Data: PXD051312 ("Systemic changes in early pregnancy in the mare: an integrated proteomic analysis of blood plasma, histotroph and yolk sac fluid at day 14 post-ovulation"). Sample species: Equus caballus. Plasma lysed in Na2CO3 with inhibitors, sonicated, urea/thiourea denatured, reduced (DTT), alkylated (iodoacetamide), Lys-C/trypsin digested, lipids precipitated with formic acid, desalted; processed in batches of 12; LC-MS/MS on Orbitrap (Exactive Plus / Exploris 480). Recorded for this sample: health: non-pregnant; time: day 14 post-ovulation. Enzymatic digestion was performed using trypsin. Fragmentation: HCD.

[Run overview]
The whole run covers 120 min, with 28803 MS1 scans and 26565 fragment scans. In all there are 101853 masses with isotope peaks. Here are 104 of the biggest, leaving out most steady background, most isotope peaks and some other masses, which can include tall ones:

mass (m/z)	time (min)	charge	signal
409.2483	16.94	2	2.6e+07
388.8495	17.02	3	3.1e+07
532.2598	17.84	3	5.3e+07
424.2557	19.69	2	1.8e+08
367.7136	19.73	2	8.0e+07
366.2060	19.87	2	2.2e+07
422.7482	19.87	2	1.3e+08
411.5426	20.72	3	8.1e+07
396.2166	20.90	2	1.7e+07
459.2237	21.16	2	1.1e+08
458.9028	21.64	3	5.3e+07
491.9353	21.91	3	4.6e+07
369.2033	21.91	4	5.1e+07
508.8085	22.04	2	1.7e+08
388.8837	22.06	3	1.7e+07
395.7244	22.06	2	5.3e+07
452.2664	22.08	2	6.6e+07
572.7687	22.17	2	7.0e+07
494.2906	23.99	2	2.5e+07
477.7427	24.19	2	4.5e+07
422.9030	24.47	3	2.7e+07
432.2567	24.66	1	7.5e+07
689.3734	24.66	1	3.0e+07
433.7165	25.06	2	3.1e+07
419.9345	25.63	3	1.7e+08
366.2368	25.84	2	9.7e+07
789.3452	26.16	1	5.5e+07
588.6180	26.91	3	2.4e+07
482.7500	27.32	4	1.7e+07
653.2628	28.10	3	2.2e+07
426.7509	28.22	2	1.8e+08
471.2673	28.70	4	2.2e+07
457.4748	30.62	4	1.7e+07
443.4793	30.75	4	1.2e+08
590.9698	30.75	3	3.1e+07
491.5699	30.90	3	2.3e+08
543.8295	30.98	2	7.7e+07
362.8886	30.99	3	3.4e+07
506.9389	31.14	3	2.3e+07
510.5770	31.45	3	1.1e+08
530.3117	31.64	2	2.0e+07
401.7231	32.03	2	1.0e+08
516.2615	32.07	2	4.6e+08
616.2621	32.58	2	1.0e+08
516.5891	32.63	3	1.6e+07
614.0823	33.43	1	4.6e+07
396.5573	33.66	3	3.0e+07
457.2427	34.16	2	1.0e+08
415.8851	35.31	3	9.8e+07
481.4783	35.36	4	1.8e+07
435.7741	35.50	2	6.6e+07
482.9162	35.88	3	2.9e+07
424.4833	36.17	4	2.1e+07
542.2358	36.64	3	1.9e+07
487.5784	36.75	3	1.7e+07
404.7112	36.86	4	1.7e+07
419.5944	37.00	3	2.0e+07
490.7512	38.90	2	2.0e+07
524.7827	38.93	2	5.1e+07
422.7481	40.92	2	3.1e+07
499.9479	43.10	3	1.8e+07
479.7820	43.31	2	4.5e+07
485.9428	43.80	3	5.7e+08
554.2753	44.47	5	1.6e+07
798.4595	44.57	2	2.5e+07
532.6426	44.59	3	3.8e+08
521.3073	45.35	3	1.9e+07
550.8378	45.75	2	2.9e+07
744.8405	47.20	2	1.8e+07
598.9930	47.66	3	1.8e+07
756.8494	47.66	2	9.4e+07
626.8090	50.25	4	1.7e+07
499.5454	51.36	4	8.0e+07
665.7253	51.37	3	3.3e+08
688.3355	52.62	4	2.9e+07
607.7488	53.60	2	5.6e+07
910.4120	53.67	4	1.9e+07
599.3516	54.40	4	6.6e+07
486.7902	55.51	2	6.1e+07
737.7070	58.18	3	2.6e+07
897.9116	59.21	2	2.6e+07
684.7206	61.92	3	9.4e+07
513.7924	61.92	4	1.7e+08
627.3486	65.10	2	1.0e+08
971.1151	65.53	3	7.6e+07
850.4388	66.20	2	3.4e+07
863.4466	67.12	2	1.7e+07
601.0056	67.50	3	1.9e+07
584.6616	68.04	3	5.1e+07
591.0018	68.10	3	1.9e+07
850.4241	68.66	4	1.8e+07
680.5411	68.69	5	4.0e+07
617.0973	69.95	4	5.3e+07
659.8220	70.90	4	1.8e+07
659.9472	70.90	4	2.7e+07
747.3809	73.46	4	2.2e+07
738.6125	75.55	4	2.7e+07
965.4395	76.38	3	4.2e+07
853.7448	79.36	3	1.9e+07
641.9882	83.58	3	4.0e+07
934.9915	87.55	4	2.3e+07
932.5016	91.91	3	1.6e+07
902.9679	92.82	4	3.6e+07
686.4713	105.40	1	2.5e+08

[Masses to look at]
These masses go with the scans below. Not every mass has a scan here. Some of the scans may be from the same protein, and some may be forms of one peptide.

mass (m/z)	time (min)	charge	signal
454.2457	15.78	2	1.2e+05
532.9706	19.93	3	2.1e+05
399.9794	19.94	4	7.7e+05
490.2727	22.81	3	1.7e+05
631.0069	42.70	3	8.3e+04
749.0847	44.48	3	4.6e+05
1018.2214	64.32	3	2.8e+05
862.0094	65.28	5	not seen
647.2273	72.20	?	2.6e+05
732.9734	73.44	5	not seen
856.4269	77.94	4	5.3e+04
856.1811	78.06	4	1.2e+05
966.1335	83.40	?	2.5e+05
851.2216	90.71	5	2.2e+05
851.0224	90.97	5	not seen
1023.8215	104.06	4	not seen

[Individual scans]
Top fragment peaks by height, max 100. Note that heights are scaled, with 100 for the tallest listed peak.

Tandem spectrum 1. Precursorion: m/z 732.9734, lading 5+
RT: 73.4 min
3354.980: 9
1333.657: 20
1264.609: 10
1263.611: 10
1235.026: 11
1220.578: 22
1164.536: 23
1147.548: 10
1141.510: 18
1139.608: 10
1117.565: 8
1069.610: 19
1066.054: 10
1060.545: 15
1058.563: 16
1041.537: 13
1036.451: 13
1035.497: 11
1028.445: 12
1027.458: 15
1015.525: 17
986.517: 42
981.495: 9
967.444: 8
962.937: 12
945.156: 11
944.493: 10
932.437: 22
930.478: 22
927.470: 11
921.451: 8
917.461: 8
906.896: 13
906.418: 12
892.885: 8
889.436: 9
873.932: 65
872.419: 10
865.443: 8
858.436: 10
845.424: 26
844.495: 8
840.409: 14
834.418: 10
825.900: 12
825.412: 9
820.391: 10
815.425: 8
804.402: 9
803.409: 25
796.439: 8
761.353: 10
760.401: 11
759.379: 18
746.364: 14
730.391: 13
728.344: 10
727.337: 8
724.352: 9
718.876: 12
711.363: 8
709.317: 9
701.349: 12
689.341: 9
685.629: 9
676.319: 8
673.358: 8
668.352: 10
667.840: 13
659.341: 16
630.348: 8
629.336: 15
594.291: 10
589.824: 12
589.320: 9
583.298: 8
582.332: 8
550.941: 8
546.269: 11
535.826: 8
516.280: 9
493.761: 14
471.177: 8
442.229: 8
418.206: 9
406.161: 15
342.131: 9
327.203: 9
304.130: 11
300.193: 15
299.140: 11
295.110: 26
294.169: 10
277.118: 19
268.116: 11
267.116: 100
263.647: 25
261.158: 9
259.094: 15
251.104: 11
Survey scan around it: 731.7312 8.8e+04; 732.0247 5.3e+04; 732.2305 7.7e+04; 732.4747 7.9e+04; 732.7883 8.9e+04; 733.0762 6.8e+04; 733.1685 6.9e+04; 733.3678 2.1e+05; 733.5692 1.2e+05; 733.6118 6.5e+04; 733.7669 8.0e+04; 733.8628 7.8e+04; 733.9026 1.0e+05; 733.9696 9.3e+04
Ranking: not identified

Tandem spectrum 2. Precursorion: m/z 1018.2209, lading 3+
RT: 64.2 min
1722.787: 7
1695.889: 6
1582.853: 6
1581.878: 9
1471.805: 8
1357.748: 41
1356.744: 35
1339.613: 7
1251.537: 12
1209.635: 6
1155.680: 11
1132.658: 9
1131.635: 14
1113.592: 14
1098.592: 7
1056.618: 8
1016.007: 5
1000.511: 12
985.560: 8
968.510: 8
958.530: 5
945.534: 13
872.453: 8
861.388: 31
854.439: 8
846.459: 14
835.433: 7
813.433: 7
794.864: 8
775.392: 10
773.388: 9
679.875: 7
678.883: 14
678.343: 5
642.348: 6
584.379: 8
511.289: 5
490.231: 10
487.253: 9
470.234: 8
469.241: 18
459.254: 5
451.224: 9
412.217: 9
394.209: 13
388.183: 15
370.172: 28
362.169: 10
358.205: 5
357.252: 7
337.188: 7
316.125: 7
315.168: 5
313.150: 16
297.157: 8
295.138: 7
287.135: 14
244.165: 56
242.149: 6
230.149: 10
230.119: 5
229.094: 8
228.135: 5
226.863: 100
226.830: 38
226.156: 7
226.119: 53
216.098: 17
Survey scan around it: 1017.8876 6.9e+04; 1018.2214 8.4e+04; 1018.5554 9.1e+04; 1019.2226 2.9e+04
Ranking:
1) TANTVIQTKVVNNSPQPQSVVFDVQIPK as its M+1 isotope: very likely
Protein: Inter-alpha-trypsin inhibitor heavy chain 2 (ITIH2, F7DAF6)
Peak assignments:
226.16 y2-H2O
244.17 y2
287.14 b3
295.14 SPQ-H2O internal
297.16 NTV-H2O internal
313.15 SPQ internal
315.17 NTV internal
316.13 NNS internal
357.25 y3
362.17 VFD internal
370.17 b4-H2O
388.18 b4
412.22 PQSV internal
459.25 a5
469.24 b5-H2O
487.25 b5
490.23 FDVQ internal
511.29 PQSVV internal
584.38 y5
678.88 y12++
846.46 y7
945.53 y8
1056.62 b10
1131.64 y10
1155.68 b11
1356.74 y12
1357.75 y12 M+1
1581.88 y14
1695.89 b16

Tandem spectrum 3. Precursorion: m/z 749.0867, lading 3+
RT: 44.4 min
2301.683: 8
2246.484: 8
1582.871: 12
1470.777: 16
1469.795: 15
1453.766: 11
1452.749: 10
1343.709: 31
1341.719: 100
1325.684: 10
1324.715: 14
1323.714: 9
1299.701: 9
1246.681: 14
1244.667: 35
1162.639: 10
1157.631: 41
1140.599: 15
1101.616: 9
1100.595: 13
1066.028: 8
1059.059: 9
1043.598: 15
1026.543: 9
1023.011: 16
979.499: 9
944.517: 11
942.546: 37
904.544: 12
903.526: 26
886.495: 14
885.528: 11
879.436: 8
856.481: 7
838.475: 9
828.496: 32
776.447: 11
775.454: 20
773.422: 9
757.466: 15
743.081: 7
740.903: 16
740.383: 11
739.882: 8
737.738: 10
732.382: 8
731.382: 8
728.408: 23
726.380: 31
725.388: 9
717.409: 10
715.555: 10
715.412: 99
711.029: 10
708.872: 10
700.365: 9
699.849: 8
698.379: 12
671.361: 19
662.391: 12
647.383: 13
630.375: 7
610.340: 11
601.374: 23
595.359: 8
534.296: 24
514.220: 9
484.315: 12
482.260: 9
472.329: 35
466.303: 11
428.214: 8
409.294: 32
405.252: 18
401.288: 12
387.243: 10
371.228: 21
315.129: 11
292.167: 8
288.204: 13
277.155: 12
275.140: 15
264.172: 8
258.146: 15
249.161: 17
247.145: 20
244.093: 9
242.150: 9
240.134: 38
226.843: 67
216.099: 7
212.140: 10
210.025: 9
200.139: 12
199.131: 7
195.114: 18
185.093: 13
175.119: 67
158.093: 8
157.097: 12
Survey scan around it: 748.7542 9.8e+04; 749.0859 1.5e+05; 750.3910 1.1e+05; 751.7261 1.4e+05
Ranking:
1) KYIEKIQPSGGTNINEALLR as its M+1 isotope: near certain
Protein: Inter-alpha-trypsin inhibitor heavy chain 2 (ITIH2, F7DAF6)
Peak assignments:
157.10 PS-CO internal
158.09 y1-NH3
175.12 y1
185.09 PS internal
216.10 TN internal
240.13 EK-H2O internal
242.15 IQ internal
244.09 NE internal
249.16 YI-CO internal
258.15 EK internal
264.17 a2
275.14 b2-NH3
277.16 YI internal
288.20 y2
292.17 b2
371.23 IEK internal
387.24 b3-H2O
401.29 y3
405.25 b3
428.21 INEA internal
472.33 y4
484.32 IEKI internal
534.30 b4
601.37 y5
662.39 b5
671.36 y13++
698.38 y6-NH3
700.37 b13-NH3++
708.87 b13++
715.41 y6
726.38 y14-H2O++
743.08 parent-NH3+++
757.47 b6-H2O
828.50 y7
885.53 b7-H2O
886.50 b7-NH3
903.53 b7
942.55 y8
1043.60 y9
1100.60 y10
1140.60 y11-NH3
1157.63 y11
1244.67 y12
1323.71 y13-H2O
1324.72 y13-NH3
1341.72 y13
1452.75 y14-NH3
1469.80 y14
1582.87 y15

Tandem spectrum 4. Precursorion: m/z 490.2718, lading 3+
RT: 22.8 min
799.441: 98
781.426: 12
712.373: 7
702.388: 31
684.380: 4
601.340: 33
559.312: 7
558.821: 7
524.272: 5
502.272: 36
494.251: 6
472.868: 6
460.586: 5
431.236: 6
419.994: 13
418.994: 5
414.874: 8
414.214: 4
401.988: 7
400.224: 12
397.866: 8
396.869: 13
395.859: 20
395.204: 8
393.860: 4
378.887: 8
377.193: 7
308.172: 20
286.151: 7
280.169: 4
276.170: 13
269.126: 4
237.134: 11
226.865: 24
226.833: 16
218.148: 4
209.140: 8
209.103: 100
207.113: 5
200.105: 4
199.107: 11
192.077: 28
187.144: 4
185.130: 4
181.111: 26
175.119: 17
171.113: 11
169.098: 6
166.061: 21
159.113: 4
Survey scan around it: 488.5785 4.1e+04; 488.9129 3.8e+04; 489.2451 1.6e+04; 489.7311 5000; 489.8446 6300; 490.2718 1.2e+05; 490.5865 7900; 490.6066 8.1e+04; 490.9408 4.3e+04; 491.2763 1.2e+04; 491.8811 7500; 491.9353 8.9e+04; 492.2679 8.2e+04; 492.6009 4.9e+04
Ranking:
1) AHVSFKPTVAQQR: near certain
Protein: Inter-alpha-trypsin inhibitor heavy chain 2 (ITIH2, F7DAF6)
Peak assignments:
171.11 VA internal
175.12 y1
181.11 a2
199.11 PT internal
200.11 AQ internal
209.10 b2
209.14 HV-CO internal
237.13 HV internal
276.17 FK internal
286.15 y2-NH3
308.17 b3
377.19 b4-H2O
395.20 b4
400.22 y7++
414.21 y3-NH3
431.24 y3
502.27 y4
601.34 y5
684.38 y6-H2O
702.39 y6
781.43 y7-H2O
799.44 y7

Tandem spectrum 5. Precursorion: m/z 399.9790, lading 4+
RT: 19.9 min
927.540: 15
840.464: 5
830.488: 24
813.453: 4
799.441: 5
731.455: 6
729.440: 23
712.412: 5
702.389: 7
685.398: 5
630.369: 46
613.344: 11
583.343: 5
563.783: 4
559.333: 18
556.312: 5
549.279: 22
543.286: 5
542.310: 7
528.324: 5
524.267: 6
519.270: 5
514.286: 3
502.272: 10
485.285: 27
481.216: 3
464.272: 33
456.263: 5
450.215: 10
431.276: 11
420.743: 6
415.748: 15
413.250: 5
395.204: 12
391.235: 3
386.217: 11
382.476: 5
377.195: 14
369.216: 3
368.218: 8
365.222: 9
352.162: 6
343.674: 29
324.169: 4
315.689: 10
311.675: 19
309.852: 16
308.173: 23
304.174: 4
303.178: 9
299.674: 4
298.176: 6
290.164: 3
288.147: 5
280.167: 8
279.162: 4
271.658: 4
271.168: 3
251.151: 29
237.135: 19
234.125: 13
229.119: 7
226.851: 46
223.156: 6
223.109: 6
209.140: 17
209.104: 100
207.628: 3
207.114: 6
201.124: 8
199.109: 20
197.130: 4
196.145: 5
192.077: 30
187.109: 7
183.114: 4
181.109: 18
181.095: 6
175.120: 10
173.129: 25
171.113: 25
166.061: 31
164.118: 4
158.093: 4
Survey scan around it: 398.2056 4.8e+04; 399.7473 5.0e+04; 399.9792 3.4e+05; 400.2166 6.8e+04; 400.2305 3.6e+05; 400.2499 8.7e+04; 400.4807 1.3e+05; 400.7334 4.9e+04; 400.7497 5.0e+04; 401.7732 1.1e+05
Relative to scan 4, this peptide measures about 128.09 Da heavier. Shared peaks include that scan's b2, b3 and b4. Moved by the same mass: scan 4's y3 to 559.33 (y4 here), y4 to 630.37 (y5 here), y5 to 729.44 (y6 here), y6 to 830.49 (y7 here), y7 to 927.54 (y8 here).
Ranking:
1) AHVSFKPTVAQQRK: near certain
Protein: Inter-alpha-trypsin inhibitor heavy chain 2 (ITIH2, F7DAF6)
Peak assignments:
171.11 VA internal
173.13 TV-CO internal
181.11 a2
183.11 TV-H2O internal
187.11 VS internal
199.11 PT internal
201.12 TV internal
207.63 y3-NH3++
209.10 b2
209.14 HV-CO internal
237.14 HV internal
271.66 y4-NH3++
280.17 y4++
290.16 b8+++
298.18 PTV internal
308.17 b3
309.85 y8+++
315.69 y5++
324.17 HVS internal
365.22 y6++
369.22 PTVA internal
377.20 b4-H2O
395.20 b4
415.75 y7++
431.28 y3
464.27 y8++
524.27 b5-H2O
528.32 y9++
542.31 y4-NH3
559.33 y4
613.34 y5-NH3
630.37 y5
712.41 y6-NH3
729.44 y6
813.45 y7-NH3
830.49 y7
927.54 y8

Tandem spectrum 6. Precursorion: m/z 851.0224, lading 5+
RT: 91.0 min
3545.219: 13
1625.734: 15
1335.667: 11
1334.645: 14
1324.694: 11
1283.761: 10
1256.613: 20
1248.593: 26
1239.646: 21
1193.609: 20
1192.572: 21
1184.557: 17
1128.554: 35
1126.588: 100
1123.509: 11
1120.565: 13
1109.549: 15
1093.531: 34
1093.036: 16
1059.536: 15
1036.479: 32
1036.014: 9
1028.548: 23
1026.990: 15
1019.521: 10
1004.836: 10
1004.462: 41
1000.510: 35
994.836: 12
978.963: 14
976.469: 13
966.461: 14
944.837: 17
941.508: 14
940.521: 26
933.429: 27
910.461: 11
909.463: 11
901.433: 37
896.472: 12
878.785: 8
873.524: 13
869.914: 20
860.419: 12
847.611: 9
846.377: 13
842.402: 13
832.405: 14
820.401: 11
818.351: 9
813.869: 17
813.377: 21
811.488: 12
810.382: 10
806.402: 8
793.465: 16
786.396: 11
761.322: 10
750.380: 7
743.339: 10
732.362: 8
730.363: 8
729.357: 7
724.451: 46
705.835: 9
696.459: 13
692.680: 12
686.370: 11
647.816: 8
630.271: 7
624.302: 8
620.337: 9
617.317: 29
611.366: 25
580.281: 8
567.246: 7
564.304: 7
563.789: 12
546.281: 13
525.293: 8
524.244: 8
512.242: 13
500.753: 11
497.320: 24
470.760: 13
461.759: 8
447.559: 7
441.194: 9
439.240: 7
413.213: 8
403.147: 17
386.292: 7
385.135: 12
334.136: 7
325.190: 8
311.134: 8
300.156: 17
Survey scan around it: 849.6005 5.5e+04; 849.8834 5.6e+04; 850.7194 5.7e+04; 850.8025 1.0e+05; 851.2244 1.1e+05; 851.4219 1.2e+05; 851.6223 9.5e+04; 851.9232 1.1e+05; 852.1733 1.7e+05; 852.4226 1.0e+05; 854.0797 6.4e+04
Ranking:
1) RQLVGGISEADISEQGVQQALDFALSEYNKASNDAFHSR: near certain
Protein: Cystatin C (CST3, A0A3Q2I5T2)
Peak assignments:
300.16 y5-H2O++
403.15 SEAD internal
413.21 QGVQ internal
461.76 b9-H2O++
470.76 b9++
497.32 b4
546.28 y4
563.79 b11++
580.28 y15+++
611.37 b6
617.32 y5
620.34 b12++
696.46 a7
724.45 b7
793.47 b8-H2O
811.49 b8
813.38 y14++
846.38 y7
847.61 parent-NH3^5
869.91 y15++
933.43 y8
940.52 b9
978.96 y17++
1004.46 y9
1036.48 y18++
1093.04 y19++
1093.53 y19++ M+1
1109.55 b11-NH3
1126.59 b11
1128.55 y20++
1192.57 y21++
1239.65 b12
1256.61 y22++
1334.65 y24++
1625.73 y14

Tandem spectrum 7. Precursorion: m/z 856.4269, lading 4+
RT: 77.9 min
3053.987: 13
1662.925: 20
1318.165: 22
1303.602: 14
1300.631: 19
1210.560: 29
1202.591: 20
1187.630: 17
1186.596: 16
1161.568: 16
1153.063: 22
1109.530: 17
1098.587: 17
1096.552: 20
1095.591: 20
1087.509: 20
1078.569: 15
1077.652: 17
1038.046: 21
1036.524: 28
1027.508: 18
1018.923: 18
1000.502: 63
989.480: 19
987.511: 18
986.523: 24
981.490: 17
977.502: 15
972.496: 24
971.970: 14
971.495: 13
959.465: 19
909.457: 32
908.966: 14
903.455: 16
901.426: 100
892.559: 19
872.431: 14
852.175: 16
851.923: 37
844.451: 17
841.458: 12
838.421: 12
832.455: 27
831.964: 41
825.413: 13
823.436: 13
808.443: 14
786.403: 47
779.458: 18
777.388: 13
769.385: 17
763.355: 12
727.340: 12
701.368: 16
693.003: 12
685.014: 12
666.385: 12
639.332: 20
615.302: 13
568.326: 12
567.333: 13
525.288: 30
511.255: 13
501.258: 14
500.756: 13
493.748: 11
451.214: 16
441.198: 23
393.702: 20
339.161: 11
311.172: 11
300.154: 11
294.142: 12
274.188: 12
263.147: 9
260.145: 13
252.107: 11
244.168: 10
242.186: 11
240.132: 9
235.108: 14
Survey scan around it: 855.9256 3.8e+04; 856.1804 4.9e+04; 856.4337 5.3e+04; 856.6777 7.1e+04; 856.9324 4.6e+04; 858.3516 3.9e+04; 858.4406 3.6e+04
Ranking:
1) QTVEAMKTILDDLRTEDQFSVVDFNHNVR as its M+2 isotope: very likely
Protein: Inter-alpha-trypsin inhibitor heavy chain 2 (ITIH2, F7DAF6)
Peak assignments:
263.15 y4++
274.19 y2
300.15 VEA internal
311.17 b3-H2O
393.70 y6++
441.20 b4-NH3
451.21 y7++
500.76 y8++
501.26 y8++ M+1
511.26 b5-H2O
525.29 y4
639.33 y5
769.39 y6-NH3
786.40 y6
872.43 b8-NH3
901.43 y7
971.50 b17-H2O++
971.97 b17-NH3++
1000.50 y8
1087.51 y18-NH3++
1098.59 b10-NH3
1109.53 b19-NH3++
1153.06 b20-NH3++
1161.57 b20++
1186.60 y10
1202.59 b21-NH3++
1318.17 b23++

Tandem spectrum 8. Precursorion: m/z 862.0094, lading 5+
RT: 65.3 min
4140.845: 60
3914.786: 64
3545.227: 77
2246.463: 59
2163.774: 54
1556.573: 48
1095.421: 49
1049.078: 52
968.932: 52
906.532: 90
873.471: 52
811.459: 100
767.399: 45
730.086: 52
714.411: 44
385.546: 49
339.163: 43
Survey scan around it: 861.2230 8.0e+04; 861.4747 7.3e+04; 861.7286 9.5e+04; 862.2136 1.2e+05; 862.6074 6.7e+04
Ranking: not identified

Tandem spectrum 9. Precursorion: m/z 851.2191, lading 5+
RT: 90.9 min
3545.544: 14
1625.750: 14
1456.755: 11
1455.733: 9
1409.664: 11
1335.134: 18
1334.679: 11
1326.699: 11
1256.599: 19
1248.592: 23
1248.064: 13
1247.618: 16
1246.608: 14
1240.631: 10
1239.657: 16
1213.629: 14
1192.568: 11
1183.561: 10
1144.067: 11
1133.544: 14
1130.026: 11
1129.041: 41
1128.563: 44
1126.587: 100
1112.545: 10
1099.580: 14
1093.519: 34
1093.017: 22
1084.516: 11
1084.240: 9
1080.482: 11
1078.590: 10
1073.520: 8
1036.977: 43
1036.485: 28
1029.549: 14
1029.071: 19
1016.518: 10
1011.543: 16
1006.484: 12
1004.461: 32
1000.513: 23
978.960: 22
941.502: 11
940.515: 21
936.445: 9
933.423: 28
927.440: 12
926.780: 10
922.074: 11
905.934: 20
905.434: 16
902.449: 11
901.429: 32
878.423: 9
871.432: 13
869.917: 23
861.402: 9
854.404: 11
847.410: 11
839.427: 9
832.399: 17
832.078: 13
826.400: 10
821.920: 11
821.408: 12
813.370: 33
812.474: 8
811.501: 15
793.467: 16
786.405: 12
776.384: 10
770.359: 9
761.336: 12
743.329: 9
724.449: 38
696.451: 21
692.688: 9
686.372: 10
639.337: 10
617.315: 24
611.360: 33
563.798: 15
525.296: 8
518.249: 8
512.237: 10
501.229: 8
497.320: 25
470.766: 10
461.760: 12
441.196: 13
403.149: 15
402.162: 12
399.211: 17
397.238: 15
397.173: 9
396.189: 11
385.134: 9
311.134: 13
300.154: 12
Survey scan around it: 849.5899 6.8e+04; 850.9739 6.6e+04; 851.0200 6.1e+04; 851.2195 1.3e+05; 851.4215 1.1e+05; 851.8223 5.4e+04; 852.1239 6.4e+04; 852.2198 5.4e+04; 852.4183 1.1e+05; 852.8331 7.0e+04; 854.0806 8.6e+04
Ranking:
1) RQLVGGISEADISEQGVQQALDFALSEYNKASNDAFHSR as its M+1 isotope: likely
2) RQLVGGISEADISEQ[Deamidated]GVQQALDFALSEYNKASNDAFHSR: long shot
Either deamidation, or the instrument picked a heavier isotope.
Protein: Cystatin C (CST3, A0A3Q2I5T2)
Peak assignments, taking the likeliest candidate:
300.15 y5-H2O++
397.24 b8-H2O++
399.21 y3
402.16 SEQG internal
403.15 SEAD internal
461.76 b9-H2O++
470.77 b9++
497.32 b4
563.80 b11++
611.36 b6
617.32 y5
696.45 a7
724.45 b7
761.34 y13-NH3++
793.47 b8-H2O
813.37 y14++
847.41 parent-H2O^5
861.40 y15-NH3++
869.92 y15++
905.43 y16++
905.93 y16++ M+1
933.42 y8
940.52 b9
978.96 y17++
1004.46 y9
1011.54 b10
1036.49 y18++
1084.52 y19-NH3++
1093.02 y19++
1093.52 y19++ M+1
1126.59 b11
1183.56 y21-H2O++
1192.57 y21++
1239.66 b12
1246.61 y11
1247.62 y11 M+1
1248.06 y22-NH3++
1256.60 y22++
1326.70 b13
1409.66 y12
1455.73 b14
1625.75 y14

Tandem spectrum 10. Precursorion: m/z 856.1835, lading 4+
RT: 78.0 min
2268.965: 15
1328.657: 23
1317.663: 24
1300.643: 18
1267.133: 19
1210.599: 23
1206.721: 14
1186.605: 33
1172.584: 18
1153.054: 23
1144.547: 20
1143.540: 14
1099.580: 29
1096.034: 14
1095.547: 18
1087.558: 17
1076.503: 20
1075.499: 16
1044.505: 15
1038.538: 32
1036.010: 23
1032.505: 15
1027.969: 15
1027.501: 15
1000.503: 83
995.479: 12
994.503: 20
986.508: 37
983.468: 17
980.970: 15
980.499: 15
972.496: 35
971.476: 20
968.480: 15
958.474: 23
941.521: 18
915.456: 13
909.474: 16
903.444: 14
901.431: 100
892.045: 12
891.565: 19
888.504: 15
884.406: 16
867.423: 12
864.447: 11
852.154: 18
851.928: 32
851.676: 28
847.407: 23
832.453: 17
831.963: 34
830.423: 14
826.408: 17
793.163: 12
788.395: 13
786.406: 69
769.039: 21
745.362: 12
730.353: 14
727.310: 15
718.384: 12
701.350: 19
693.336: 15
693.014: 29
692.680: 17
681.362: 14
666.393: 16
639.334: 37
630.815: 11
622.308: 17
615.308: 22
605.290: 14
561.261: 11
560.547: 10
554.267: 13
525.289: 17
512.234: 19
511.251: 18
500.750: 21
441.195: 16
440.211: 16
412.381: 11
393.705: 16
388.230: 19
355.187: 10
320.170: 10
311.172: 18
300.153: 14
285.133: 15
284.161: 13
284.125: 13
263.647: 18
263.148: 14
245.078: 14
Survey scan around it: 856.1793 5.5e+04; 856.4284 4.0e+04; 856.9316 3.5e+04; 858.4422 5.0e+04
Ranking:
1) QTVEAMKTILDDLRTEDQFSVVDFNHNVR as its M+1 isotope: very likely
Protein: Inter-alpha-trypsin inhibitor heavy chain 2 (ITIH2, F7DAF6)
Peak assignments:
245.08 ED internal
263.15 y4++
263.65 y4++ M+1
311.17 b3-H2O
320.17 y5++
388.23 y3
393.71 y6++
440.21 b4-H2O
441.20 b4-NH3
500.75 y8++
511.25 b5-H2O
512.23 b5-NH3
525.29 y4
622.31 y5-NH3
639.33 y5
692.68 y17+++
693.01 y17+++ M+1
786.41 y6
788.40 b7
851.68 parent-NH3++++
851.93 parent-NH3++++ M+1
884.41 y7-NH3
901.43 y7
971.48 b17-H2O++
980.50 b17++
983.47 y8-NH3
1000.50 y8
1036.01 b18-NH3++
1044.51 b18++
1096.03 y18++
1099.58 y9
1144.55 y19-H2O++
1153.05 b20-NH3++
1186.61 y10
1328.66 b12-NH3

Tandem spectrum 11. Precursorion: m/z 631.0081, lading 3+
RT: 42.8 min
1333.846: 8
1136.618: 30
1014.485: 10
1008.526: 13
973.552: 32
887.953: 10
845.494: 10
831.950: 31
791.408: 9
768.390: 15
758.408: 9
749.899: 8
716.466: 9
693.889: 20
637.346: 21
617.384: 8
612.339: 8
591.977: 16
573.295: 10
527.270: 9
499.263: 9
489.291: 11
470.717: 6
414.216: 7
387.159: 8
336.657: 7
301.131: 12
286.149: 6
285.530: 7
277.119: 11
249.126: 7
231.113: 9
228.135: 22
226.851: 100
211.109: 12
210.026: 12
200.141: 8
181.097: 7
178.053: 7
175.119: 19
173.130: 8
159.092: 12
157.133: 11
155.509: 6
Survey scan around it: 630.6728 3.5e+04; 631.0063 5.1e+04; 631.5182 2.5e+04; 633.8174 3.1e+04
Ranking:
1) VQFELHYQEVKWRK as its M+1 isotope: near certain
Protein: Inter-alpha-trypsin inhibitor heavy chain 2 (ITIH2, F7DAF6)
Peak assignments:
159.09 immonium W
200.14 a2
211.11 b2-NH3
228.14 b2
414.22 LHY internal
489.29 y3
617.38 y4
637.35 y9++
693.89 y10++
716.47 y5
749.90 y11-NH3++
758.41 y11++
831.95 y12++
845.49 y6
973.55 y7
1136.62 y8

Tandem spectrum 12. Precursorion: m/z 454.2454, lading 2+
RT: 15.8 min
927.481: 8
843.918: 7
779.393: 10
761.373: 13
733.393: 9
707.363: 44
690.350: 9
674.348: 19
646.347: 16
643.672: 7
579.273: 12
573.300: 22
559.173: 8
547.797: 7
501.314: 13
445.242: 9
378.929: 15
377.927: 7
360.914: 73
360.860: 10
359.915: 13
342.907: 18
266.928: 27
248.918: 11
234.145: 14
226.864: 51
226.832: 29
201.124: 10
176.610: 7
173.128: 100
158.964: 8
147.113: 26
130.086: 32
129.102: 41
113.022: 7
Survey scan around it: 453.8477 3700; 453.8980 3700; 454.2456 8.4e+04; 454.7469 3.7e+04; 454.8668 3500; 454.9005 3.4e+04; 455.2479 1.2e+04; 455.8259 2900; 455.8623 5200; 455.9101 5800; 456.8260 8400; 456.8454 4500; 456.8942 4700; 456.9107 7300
Ranking:
1) SITRDTSK: very likely
Peak assignments:
129.10 y1-H2O
130.09 y1-NH3
147.11 y1
173.13 a2
201.12 b2
234.15 y2
445.24 parent-H2O++
573.30 b5
674.35 b6
707.36 y6
761.37 b7

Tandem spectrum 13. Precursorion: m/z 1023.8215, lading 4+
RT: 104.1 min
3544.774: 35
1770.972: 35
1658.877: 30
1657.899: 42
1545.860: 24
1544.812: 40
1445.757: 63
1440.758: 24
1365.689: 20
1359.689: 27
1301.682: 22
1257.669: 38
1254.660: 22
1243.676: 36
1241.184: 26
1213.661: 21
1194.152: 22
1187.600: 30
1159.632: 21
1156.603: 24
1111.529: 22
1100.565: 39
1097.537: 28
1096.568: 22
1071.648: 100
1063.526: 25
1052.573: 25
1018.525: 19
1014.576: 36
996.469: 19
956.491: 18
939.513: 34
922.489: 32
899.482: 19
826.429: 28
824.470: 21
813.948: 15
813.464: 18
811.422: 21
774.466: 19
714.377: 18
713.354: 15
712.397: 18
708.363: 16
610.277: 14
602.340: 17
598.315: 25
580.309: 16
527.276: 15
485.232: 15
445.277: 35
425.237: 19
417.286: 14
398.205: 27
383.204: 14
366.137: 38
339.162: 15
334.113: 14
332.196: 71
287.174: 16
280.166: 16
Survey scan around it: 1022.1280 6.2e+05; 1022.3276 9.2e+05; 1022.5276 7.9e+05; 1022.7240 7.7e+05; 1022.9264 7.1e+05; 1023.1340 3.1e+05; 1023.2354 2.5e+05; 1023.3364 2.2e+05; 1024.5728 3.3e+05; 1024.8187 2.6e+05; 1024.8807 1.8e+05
Ranking:
1) AIFILNEANNLGLLDPNSVSLIILVSDGDPTVGELKLSK: very likely
Protein: Inter-alpha-trypsin inhibitor heavy chain 2 (ITIH2, F7DAF6)
Peak assignments:
332.20 b3
398.21 PNSV internal
417.29 a4
445.28 b4
485.23 PNSVS internal
598.32 PNSVSL internal
714.38 y14-H2O++
774.47 y7
1071.65 y10
1100.57 b10
1213.66 b11
1241.18 y24++
1243.68 y12
1445.76 y14
1544.81 y15
1657.90 y16
1770.97 y17

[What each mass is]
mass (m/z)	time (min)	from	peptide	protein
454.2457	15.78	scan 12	SITRDTSK	-
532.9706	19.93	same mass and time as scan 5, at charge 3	AHVSFKPTVAQQRK	ITIH2
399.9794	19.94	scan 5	AHVSFKPTVAQQRK	ITIH2
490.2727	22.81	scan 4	AHVSFKPTVAQQR	ITIH2
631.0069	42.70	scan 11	VQFELHYQEVKWRK as its M+1 isotope	ITIH2
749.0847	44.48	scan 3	KYIEKIQPSGGTNINEALLR as its M+1 isotope	ITIH2
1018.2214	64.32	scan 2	TANTVIQTKVVNNSPQPQSVVFDVQIPK as its M+1 isotope	ITIH2
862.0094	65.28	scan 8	no label	-
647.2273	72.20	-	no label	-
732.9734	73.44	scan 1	no label	-
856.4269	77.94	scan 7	QTVEAMKTILDDLRTEDQFSVVDFNHNVR as its M+2 isotope	ITIH2
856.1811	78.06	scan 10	QTVEAMKTILDDLRTEDQFSVVDFNHNVR as its M+1 isotope	ITIH2
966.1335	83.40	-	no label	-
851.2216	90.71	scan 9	RQLVGGISEADISEQGVQQALDFALSEYNKASNDAFHSR as its M+1 isotope (uncertain)	CST3
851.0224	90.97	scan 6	RQLVGGISEADISEQGVQQALDFALSEYNKASNDAFHSR	CST3
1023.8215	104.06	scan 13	AIFILNEANNLGLLDPNSVSLIILVSDGDPTVGELKLSK	ITIH2

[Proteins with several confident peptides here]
- Scans 2, 3, 4, 5, 7, 10, 11 and 13: 7 peptides of Inter-alpha-trypsin inhibitor heavy chain 2 (ITIH2, F7DAF6). These scans cover residues 85-112, 177-190, 247-260, 328-356 and 375-433 of its 946 residues.